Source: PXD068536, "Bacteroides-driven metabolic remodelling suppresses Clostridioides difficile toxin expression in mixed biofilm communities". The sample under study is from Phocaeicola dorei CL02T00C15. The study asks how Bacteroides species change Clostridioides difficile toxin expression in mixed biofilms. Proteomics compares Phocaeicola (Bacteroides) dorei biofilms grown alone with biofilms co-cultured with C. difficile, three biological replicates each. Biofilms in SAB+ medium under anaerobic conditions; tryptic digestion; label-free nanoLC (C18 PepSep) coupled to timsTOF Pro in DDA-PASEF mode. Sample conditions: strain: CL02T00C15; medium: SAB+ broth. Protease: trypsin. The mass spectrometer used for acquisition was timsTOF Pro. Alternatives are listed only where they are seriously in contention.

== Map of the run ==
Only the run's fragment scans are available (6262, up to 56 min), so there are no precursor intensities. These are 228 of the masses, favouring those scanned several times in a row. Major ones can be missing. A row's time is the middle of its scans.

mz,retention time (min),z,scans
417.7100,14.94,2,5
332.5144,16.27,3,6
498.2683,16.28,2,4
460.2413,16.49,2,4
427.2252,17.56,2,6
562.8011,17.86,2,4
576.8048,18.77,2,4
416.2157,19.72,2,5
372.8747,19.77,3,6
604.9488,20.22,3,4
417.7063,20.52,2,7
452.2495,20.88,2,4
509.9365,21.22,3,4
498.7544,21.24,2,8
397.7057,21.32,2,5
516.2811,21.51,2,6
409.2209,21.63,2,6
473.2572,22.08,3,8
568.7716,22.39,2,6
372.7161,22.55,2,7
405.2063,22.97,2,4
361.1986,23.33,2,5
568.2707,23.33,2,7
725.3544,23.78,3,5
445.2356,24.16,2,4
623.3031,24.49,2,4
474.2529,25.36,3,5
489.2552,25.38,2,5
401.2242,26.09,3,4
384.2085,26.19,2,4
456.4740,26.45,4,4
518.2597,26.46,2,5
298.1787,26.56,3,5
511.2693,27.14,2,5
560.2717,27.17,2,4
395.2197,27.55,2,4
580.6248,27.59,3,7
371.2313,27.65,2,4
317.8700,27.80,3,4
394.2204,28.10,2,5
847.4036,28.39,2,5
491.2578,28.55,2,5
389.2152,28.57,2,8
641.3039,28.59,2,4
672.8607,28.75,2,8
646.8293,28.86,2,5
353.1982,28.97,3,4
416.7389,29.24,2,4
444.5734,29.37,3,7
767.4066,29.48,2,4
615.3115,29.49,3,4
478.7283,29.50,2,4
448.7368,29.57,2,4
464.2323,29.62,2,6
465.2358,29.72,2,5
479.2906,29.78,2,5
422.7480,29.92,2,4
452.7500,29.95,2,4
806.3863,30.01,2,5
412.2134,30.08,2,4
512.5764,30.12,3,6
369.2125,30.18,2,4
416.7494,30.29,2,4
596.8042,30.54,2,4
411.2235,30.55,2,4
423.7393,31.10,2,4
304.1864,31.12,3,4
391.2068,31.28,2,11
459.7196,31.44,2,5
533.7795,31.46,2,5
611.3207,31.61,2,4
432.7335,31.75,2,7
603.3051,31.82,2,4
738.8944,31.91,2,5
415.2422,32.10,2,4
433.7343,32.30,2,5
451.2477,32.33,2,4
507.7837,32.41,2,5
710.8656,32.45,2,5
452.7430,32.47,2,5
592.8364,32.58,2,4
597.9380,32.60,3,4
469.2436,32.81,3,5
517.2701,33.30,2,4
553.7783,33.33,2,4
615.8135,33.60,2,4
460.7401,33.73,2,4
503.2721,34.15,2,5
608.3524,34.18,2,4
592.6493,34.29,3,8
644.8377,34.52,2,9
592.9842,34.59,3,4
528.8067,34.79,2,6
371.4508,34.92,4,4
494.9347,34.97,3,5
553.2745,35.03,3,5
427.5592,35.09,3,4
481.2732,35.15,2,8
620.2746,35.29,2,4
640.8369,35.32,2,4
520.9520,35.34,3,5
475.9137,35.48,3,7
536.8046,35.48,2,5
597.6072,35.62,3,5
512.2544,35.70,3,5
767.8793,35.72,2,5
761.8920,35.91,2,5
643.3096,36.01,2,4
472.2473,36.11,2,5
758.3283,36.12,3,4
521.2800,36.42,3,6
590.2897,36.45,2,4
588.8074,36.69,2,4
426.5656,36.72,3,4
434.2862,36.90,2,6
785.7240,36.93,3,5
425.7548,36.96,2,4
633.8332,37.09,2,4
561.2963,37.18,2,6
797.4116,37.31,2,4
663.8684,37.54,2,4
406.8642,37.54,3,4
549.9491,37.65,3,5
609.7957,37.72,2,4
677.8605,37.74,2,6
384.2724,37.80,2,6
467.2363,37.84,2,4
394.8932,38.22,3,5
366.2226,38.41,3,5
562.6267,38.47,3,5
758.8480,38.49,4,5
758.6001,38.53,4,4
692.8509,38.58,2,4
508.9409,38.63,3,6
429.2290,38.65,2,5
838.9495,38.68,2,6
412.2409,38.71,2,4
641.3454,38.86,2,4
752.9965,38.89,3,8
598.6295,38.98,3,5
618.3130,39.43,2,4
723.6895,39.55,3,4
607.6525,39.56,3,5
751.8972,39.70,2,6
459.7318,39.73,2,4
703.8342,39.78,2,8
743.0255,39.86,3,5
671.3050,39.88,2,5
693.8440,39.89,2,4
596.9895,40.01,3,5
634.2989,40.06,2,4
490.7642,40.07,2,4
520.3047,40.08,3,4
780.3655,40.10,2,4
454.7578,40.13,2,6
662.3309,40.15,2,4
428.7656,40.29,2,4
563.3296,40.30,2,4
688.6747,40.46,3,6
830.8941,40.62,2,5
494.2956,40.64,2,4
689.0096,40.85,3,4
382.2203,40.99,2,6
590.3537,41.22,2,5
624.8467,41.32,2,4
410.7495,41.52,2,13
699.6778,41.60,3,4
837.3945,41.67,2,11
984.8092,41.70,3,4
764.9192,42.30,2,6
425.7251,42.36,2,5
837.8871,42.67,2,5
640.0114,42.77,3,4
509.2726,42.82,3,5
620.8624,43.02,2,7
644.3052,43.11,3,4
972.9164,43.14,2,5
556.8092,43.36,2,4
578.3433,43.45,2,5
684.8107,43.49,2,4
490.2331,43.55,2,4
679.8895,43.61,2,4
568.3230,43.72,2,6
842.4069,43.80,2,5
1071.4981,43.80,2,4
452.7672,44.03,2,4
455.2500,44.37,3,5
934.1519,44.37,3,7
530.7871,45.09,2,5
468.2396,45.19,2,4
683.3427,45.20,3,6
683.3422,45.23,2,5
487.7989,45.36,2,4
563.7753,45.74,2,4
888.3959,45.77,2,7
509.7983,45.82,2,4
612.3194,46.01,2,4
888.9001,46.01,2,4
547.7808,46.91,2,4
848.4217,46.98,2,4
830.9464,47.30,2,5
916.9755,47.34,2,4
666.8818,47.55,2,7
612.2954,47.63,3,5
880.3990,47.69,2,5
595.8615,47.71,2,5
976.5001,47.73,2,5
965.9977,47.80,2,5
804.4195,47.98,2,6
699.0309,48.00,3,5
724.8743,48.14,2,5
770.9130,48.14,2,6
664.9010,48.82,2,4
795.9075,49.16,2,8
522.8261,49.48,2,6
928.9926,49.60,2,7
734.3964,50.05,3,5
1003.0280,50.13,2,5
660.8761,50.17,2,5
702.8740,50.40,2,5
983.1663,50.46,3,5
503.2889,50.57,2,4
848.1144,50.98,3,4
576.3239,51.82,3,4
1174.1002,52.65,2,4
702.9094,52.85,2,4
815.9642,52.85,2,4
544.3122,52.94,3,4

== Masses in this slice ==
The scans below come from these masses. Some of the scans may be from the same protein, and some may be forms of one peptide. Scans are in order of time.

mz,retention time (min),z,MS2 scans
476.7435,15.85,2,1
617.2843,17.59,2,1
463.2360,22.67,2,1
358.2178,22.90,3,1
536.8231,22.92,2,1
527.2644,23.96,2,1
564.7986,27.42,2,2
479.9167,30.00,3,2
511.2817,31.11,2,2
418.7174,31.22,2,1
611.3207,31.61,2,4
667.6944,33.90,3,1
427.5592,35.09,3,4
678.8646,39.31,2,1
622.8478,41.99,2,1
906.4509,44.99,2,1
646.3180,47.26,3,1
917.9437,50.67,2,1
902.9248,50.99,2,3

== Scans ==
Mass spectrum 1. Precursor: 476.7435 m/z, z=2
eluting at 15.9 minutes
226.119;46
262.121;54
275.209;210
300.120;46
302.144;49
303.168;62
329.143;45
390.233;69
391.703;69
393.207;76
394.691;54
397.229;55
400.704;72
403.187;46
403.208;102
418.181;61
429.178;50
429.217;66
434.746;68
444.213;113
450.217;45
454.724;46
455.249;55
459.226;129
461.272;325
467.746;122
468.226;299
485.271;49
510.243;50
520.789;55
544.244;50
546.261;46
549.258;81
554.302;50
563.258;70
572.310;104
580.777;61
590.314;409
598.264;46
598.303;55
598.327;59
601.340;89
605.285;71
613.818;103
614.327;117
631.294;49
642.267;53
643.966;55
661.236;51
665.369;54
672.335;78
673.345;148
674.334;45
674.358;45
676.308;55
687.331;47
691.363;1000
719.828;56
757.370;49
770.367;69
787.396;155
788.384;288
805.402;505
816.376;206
Possible peptides: {"FNTEADKK": "99%"}
Marked peaks: 262.121 is b2 | 275.209 is y2 | 390.233 is y3 | 394.691 is y7-NH3 2+ | 403.208 is y7 2+ | 444.213 is int(EADK) | 461.272 is y4 | 468.226 is precursor-NH3 2+ | 572.310 is y5-H2O | 590.314 is y5 | 661.236 is b6-NH3 | 673.345 is y6-H2O | 674.334 is y6-NH3 | 691.363 is y6 | 787.396 is y7-H2O | 788.384 is y7-NH3 | 805.402 is y7

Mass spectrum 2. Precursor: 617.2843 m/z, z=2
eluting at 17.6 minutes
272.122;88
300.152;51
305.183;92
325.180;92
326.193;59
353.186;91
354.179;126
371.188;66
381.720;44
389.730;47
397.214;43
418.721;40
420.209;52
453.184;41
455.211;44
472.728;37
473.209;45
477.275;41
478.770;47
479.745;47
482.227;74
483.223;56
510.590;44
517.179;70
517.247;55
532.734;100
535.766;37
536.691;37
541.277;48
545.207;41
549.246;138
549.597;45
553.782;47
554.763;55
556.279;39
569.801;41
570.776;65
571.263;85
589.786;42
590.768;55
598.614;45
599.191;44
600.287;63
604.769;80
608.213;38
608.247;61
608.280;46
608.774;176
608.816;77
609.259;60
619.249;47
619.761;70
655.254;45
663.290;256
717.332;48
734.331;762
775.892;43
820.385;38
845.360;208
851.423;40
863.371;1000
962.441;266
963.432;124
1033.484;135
Possible peptides: {"EAAVEANEDGTK": "99%"}
Marked peaks: 272.122 is b3 | 305.183 is y3 | 353.186 is b4-H2O | 371.188 is b4 | 420.209 is y4 | 472.728 is y9-H2O 2+ | 473.209 is y9-NH3 2+ | 482.227 is b5-H2O | 517.247 is y10 2+ | 549.246 is y5 | 571.263 is b6 | 608.280 is precursor-H2O 2+ | 608.774 is precursor-NH3 2+ | 663.290 is y6 | 734.331 is y7 | 845.360 is y8-H2O | 863.371 is y8 | 962.441 is y9 | 1033.484 is y10

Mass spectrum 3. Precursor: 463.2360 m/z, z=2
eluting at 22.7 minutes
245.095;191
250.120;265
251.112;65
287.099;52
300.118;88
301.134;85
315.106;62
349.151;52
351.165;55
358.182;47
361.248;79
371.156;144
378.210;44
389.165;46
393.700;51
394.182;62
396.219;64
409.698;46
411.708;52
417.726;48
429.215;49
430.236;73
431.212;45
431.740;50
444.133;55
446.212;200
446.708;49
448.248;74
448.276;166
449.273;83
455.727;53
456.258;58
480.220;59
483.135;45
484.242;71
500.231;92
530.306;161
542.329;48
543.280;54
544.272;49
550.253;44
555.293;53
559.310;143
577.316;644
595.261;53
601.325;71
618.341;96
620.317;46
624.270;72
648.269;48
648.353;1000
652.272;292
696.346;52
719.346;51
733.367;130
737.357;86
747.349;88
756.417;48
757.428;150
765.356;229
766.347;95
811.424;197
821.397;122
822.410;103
Possible peptides: {"NYAESTIK": "99%"}
Marked peaks: 250.120 is a2 | 349.151 is b3 | 361.248 is y3 | 389.165 is int(AEST) | 431.212 is int(ESTI) | 448.276 is y4 | 559.310 is y5-H2O | 577.316 is y5 | 648.269 is b6-H2O | 648.353 is y6 | 811.424 is y7

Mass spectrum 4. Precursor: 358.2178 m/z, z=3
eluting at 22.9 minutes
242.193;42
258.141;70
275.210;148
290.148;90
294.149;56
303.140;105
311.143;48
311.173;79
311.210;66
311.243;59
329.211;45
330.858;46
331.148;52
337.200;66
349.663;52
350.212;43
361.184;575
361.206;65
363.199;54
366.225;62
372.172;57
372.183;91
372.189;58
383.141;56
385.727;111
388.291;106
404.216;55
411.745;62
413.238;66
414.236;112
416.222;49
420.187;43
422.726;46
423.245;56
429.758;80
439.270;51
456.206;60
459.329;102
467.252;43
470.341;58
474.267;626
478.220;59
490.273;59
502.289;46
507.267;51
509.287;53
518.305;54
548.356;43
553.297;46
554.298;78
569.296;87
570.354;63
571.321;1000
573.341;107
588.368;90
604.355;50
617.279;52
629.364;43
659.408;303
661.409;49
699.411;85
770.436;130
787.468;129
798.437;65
Possible peptides: {"TIAQAEALKK": "99%"}
Marked peaks: 275.210 is y2 | 385.727 is y7-NH3 2+ | 388.291 is y3 | 414.236 is b4 | 429.758 is y8 2+ | 459.329 is y4 | 570.354 is y5-H2O | 588.368 is y5 | 659.408 is y6 | 770.436 is y7-NH3 | 787.468 is y7 | 798.437 is b8

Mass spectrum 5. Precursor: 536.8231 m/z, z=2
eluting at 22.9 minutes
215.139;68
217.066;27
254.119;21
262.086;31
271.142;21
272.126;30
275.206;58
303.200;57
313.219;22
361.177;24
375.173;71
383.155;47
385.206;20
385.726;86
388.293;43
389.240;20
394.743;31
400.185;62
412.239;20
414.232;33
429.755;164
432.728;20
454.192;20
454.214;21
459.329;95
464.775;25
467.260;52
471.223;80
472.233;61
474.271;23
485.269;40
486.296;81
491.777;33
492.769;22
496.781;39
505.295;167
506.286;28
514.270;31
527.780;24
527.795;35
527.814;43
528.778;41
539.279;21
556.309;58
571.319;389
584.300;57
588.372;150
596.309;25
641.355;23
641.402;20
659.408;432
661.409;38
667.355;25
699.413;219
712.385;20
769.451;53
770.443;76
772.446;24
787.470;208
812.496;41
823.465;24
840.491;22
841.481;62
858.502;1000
Same neutral mass as scan 4, in a different charge state and at about the same time. Recurring here: that scan's b4, y2, y3, y4, y5, y6, y7 and y8 2+.
Possible peptides: {"TIAQAEALKK": "99%"}
Marked peaks: 215.139 is b2 | 271.142 is int(AQA) | 272.126 is int(AEA) | 275.206 is y2 | 385.206 is int(AEAL) | 385.726 is y7-NH3 2+ | 388.293 is y3 | 400.185 is int(AQAE) | 414.232 is b4 | 429.755 is y8 2+ | 459.329 is y4 | 467.260 is b5-H2O | 485.269 is b5 | 486.296 is y9 2+ | 527.814 is precursor-H2O 2+ | 588.372 is y5 | 596.309 is b6-H2O | 641.402 is y6-H2O | 659.408 is y6 | 769.451 is y7-H2O | 770.443 is y7-NH3 | 787.470 is y7 | 840.491 is y8-H2O | 841.481 is y8-NH3 | 858.502 is y8

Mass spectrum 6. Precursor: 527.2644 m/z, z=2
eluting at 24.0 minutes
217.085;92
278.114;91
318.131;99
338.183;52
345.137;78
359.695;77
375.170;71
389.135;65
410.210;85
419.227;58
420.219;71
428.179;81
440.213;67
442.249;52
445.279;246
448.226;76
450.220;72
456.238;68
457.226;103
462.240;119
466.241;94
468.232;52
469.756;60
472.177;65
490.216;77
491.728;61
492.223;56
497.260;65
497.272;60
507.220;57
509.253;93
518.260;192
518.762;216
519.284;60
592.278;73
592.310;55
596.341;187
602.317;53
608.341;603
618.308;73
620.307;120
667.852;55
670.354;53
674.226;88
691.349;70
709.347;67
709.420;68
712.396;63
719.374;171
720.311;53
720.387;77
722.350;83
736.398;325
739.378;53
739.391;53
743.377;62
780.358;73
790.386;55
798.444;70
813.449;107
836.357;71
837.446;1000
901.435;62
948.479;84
Possible peptides: {"SETQYNIAK": "99%"}
Marked peaks: 217.085 is b2 | 278.114 is int(YN) | 318.131 is b3 | 419.227 is y7 2+ | 428.179 is b4-H2O | 445.279 is y4 | 507.220 is int(TQYN) | 518.260 is precursor-H2O 2+ | 518.762 is precursor-H2O 2+ iso1 | 608.341 is y5 | 719.374 is y6-NH3 | 736.398 is y6 | 837.446 is y7 | 948.479 is y8-H2O

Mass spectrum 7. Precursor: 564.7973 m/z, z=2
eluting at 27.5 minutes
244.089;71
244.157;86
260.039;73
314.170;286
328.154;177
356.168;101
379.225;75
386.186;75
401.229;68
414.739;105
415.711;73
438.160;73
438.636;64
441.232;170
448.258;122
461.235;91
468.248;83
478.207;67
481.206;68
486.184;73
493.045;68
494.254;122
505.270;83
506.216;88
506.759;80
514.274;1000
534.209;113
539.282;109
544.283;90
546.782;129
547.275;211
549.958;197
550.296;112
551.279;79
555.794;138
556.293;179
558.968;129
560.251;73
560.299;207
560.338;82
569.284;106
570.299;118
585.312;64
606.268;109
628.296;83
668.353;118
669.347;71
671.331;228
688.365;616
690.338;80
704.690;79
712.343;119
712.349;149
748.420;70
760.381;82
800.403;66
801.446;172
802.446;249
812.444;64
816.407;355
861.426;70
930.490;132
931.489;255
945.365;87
Possible peptides: {"TPEIQVEGGAK": "99%"}
Marked peaks: 328.154 is b3 | 401.229 is y8 2+ | 441.232 is b4 | 461.235 is y5 | 468.248 is int(PEIQ) | 505.270 is y10-H2O 2+ | 514.274 is y10 2+ | 551.279 is b5-H2O | 555.794 is precursor-H2O 2+ | 556.293 is precursor-NH3 2+ | 560.299 is y6 | 569.284 is b5 | 668.353 is b6 | 671.331 is y7-NH3 | 688.365 is y7 | 801.446 is y8 | 930.490 is y9

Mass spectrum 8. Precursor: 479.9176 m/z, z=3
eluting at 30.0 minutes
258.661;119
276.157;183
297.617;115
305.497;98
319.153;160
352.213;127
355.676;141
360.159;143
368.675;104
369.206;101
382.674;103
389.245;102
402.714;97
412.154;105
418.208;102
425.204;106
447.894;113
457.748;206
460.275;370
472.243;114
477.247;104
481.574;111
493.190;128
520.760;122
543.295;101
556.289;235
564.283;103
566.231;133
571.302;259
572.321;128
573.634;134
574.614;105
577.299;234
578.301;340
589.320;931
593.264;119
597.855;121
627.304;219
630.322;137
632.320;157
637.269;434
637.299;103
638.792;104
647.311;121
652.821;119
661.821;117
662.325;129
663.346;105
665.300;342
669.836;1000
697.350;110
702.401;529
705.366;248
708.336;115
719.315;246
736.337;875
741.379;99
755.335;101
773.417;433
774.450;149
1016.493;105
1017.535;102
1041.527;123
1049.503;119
Possible peptides: {"VGQHNEAIEALEK": "99%"}
Marked peaks: 276.157 is y2 | 360.159 is b7-NH3 2+ | 368.675 is b7 2+ | 389.245 is y3 | 460.275 is y4 | 571.302 is y5-H2O | 577.299 is y10 2+ | 589.320 is y5 | 632.320 is y11-H2O 2+ | 665.300 is b6 | 669.836 is y12 2+ | 702.401 is y6 | 719.315 is b7-NH3 | 736.337 is b7 | 1049.503 is b10

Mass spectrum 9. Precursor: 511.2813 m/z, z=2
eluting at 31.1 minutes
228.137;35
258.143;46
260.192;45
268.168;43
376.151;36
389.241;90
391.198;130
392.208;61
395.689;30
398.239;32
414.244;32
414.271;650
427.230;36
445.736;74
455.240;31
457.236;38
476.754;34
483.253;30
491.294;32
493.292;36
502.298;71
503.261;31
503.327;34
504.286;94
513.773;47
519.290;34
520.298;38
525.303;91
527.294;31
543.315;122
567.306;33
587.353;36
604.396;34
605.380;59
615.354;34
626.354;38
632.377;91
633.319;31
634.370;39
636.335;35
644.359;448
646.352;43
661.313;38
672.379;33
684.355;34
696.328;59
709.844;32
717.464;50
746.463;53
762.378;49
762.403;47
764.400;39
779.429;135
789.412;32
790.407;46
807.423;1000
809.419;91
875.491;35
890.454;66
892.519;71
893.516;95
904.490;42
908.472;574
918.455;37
Possible peptides: {"ITYTEPGLK": "99%"}
Marked peaks: 260.192 is y2 | 414.271 is y4 | 445.736 is y8-H2O 2+ | 525.303 is y5-H2O | 543.315 is y5 | 626.354 is y6-H2O | 644.359 is y6 | 762.378 is b7 | 789.412 is y7-H2O | 790.407 is y7-NH3 | 807.423 is y7 | 890.454 is y8-H2O | 908.472 is y8
Another precursor seems to contribute: KLNYLIEK, charge 2, m/z 510.81; its peaks: 389.241 is y3 | 519.290 is b4 | 632.377 is b5 | 779.429 is y6 | 892.519 is y7

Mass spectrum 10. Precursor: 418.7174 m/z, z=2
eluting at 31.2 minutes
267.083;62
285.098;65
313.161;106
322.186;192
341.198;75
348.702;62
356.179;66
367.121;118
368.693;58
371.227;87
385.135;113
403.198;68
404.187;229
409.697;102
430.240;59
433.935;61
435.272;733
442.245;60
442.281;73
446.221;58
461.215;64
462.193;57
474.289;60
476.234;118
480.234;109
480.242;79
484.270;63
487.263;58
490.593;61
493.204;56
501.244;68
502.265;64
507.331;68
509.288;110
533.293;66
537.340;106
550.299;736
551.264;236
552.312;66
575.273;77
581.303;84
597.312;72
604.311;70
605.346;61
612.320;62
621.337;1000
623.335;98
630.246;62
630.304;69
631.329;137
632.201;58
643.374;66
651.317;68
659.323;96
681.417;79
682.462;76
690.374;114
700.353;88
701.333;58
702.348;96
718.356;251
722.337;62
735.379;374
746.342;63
Possible peptides: {"TNADLFR": "99%"}
Marked peaks: 322.186 is y2 | 385.135 is b4-NH3 | 435.272 is y3 | 550.299 is y4 | 604.311 is y5-NH3 | 621.337 is y5 | 718.356 is y6-NH3 | 735.379 is y6

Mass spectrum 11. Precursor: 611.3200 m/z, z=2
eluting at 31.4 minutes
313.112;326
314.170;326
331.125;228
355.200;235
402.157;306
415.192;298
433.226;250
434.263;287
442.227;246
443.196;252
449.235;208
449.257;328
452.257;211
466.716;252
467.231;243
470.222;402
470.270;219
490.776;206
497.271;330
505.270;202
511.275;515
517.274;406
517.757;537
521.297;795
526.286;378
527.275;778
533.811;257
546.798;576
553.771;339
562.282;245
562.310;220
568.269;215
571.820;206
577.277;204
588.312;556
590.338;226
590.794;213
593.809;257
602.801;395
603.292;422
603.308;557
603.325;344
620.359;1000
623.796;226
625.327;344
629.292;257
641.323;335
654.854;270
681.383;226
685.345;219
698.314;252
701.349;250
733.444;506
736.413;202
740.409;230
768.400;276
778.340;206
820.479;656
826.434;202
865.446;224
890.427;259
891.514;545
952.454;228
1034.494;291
Possible peptides: no peptide assigned

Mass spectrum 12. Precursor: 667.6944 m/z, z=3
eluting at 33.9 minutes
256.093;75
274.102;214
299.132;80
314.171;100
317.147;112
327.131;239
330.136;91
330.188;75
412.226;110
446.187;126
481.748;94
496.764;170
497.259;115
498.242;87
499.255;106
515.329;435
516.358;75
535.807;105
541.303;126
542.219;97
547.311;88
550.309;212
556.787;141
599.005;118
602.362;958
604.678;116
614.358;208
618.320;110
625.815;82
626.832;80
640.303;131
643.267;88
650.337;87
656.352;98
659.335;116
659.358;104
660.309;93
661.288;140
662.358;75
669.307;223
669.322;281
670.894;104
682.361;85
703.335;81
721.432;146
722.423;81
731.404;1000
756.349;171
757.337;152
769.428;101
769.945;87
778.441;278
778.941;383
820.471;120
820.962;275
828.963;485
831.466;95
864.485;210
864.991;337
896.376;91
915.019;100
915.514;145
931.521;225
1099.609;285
Possible peptides: {"GDTATNTLKPATVESGAIVR": "99%"}
Marked peaks: 256.093 is b3-H2O | 274.102 is b3 | 299.132 is int(TNT-H2O) | 317.147 is int(TNT) | 327.131 is b4-H2O | 446.187 is b5 | 515.329 is y5 | 541.303 is y11-H2O 2+ | 542.219 is b6-H2O | 550.309 is y11 2+ | 602.362 is y6 | 614.358 is y12 2+ | 626.832 is b13-H2O 2+ | 643.267 is b7-H2O | 670.894 is y13 2+ | 731.404 is y7 | 756.349 is b8-H2O | 757.337 is b8-NH3 | 769.428 is y15-H2O 2+ | 778.441 is y15 2+ | 778.941 is y15 2+ iso1 | 828.963 is y16 2+ | 864.485 is y17 2+ | 864.991 is y17 2+ iso1 | 915.019 is y18 2+ | 915.514 is y18 2+ iso1 | 931.521 is y9 | 1099.609 is y11

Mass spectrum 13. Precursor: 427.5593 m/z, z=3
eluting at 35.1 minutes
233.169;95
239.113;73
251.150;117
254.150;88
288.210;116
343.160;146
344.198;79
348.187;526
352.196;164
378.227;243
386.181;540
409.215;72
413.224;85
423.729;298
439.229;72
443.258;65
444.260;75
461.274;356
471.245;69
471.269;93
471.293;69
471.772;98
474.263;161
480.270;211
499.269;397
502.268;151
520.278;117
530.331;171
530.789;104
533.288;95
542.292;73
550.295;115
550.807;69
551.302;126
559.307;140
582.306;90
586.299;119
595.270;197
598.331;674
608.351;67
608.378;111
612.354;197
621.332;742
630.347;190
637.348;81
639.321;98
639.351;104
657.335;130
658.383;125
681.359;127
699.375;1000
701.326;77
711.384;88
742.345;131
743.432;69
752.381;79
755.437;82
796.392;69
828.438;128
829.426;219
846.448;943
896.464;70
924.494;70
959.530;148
Possible peptides: unassigned

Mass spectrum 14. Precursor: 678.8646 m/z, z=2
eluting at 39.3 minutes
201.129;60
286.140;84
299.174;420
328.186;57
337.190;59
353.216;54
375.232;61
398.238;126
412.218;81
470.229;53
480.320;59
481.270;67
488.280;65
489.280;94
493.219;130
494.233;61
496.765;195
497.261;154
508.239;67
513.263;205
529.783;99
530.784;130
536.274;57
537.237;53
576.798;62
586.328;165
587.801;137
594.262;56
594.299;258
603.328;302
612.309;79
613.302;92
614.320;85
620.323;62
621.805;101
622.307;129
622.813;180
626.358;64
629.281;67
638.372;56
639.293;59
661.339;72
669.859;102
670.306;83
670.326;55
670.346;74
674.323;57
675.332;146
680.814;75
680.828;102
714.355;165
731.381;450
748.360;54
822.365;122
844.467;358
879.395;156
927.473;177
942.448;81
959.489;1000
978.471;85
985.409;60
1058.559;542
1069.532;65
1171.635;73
Possible peptides: {"NALVDIQNNISR": "99%"}
Marked peaks: 299.174 is b3 | 328.186 is int(LVD) | 375.232 is y3 | 398.238 is b4 | 489.280 is y4 | 513.263 is b5 | 529.783 is y9 2+ | 586.328 is y10 2+ | 603.328 is y5 | 626.358 is b6 | 669.859 is precursor-H2O 2+ | 670.346 is precursor-NH3 2+ | 714.355 is y6-NH3 | 731.381 is y6 | 844.467 is y7 | 942.448 is y8-NH3 | 959.489 is y8 | 1058.559 is y9 | 1171.635 is y10

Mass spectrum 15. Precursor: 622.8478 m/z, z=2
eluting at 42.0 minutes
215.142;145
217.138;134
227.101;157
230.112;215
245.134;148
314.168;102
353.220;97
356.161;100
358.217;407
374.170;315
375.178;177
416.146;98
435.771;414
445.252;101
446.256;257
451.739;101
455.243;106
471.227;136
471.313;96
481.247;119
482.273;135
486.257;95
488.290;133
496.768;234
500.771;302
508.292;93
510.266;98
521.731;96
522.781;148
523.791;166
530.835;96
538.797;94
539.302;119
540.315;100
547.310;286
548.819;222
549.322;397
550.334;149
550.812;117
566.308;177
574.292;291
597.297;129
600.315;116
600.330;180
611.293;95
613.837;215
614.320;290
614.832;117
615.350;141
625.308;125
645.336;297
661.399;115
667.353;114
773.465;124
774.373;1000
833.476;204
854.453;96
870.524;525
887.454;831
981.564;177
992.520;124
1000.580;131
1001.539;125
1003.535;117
Possible peptides: no peptide assigned

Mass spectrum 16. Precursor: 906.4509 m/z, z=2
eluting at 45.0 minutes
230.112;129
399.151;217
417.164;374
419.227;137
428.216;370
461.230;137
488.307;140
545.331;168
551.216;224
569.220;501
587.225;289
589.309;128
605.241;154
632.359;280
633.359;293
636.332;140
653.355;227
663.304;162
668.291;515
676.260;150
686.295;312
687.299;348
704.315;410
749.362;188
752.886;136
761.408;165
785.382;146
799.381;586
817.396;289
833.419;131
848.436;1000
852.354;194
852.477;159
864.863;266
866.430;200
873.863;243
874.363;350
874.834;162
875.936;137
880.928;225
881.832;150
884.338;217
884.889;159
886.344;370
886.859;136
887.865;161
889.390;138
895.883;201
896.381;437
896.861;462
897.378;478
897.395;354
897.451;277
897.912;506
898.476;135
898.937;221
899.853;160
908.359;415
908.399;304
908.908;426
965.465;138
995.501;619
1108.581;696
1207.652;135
Possible peptides: {"EGTESTVLFSESGEVLK": "99%"}
Marked peaks: 399.151 is b4-H2O | 417.164 is b4 | 488.307 is y4 | 545.331 is y5 | 587.225 is b6-H2O | 605.241 is b6 | 632.359 is y6 | 686.295 is b7-H2O | 704.315 is b7 | 761.408 is y7 | 799.381 is b8-H2O | 817.396 is b8 | 833.419 is y16-NH3 2+ | 848.436 is y8 | 897.451 is precursor-H2O 2+ | 995.501 is y9 | 1108.581 is y10 | 1207.652 is y11

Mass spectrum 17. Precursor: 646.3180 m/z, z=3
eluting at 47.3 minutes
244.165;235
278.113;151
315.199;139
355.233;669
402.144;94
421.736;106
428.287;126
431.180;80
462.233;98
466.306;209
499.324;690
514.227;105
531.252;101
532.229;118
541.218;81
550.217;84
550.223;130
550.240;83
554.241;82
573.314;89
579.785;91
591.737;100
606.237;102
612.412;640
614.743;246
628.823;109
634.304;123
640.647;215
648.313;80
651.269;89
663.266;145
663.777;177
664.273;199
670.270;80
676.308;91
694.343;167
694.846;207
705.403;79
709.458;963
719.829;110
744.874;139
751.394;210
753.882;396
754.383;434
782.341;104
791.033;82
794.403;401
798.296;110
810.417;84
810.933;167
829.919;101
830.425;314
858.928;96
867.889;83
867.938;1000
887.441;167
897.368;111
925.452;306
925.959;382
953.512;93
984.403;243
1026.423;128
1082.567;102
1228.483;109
Possible peptides: unidentified

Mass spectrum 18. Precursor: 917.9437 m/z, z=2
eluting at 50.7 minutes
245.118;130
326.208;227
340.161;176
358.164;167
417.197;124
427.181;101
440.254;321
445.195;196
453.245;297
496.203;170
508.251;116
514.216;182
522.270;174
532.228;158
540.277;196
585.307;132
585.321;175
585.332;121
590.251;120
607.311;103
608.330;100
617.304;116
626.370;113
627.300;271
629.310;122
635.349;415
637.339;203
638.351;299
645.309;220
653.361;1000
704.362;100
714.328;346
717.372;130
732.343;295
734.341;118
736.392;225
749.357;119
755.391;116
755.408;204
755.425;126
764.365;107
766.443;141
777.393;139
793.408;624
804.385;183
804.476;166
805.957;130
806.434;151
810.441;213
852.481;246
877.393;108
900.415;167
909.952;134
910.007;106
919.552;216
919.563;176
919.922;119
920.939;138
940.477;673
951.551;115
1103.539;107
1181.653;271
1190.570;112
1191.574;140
Possible peptides: {"DIESSLSYFGPDYTIK": "99%"}
Marked peaks: 358.164 is b3 | 417.197 is a4 | 427.181 is b4-H2O | 445.195 is b4 | 514.216 is b5-H2O | 532.228 is b5 | 627.300 is b6-H2O | 645.309 is b6 | 714.328 is b7-H2O | 732.343 is b7 | 736.392 is y6 | 793.408 is y7 | 877.393 is b8-H2O | 940.477 is y8 | 1103.539 is y9 | 1190.570 is y10 | 1191.574 is y10 iso1

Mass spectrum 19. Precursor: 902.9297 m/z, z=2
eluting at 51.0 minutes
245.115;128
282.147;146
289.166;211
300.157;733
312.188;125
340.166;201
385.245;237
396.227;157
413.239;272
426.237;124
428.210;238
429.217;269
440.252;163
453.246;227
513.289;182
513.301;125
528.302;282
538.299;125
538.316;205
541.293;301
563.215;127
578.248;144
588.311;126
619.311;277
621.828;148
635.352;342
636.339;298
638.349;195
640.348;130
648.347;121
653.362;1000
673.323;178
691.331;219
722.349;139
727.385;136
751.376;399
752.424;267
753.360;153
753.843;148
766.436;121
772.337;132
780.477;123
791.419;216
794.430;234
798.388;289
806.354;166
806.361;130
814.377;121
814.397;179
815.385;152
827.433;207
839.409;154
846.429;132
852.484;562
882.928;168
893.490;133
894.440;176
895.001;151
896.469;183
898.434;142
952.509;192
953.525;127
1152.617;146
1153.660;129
Possible peptides: {"EAVIDYDTFYDAIGGR": "99%"}
Marked peaks: 282.147 is b3-H2O | 289.166 is y3 | 300.157 is b3 | 385.245 is a4 | 413.239 is b4 | 588.311 is y6 | 673.323 is b6-H2O | 691.331 is b6 | 751.376 is y7 | 753.360 is y13 2+ | 806.354 is b7 | 898.434 is y8

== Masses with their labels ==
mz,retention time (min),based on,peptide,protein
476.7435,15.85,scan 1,FNTEADKK,Serine protease (A0AAX2R3D8)
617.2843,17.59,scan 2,EAAVEANEDGTK,Beta-lactamase-inhibitor-like PepSY-like domain-containing protein (A0A076IZB5)
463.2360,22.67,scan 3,NYAESTIK,Beta-lactamase-inhibitor-like PepSY-like domain-containing protein (A0A076IZB5)
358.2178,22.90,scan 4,TIAQAEALKK,adk
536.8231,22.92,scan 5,TIAQAEALKK,adk
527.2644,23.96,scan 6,SETQYNIAK,Serine protease (A0AAX2R3D8)
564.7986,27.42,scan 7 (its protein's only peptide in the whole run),TPEIQVEGGAK,leuB (rests on one peptide)
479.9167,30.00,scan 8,VGQHNEAIEALEK,Serine protease (A0AAX2R3D8)
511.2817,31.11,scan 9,ITYTEPGLK,efp
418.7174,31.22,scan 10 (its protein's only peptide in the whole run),TNADLFR,DUF3078 domain-containing protein (A0A076ITM3) (rests on one peptide)
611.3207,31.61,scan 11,unknown,-
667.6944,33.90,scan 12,GDTATNTLKPATVESGAIVR,efp
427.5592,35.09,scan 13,unknown,-
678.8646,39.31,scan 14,NALVDIQNNISR,nanU
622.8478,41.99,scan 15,unknown,-
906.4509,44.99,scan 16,EGTESTVLFSESGEVLK,Beta-lactamase-inhibitor-like PepSY-like domain-containing protein (A0A076IZB5)
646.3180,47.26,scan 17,unknown,-
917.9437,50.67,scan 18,DIESSLSYFGPDYTIK,nanU
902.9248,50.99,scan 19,EAVIDYDTFYDAIGGR,Serine protease (A0AAX2R3D8)

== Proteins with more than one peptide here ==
- Scans 1, 6, 8 and 19: 4 peptides of Serine protease (E1J06_08640, A0AAX2R3D8). These scans cover residues 100-107, 299-307, 437-452 and 502-514 of its 566 residues.
- Scans 2, 3 and 16: 3 peptides of Beta-lactamase-inhibitor-like PepSY-like domain-containing protein (CE91St7_05080, A0A076IZB5). These scans cover residues 56-75 and 85-101 of its 101 residues.
- Scans 9 and 12: 2 peptides of Elongation factor P (efp, A0A076IYB0). These scans cover residues 134-162 of its 188 residues.
- Scans 14 and 18: 2 peptides of SusD family outer membrane lipoprotein NanU (nanU, A0A6L3IRP0). These scans cover residues 188-203 and 240-251 of its 500 residues.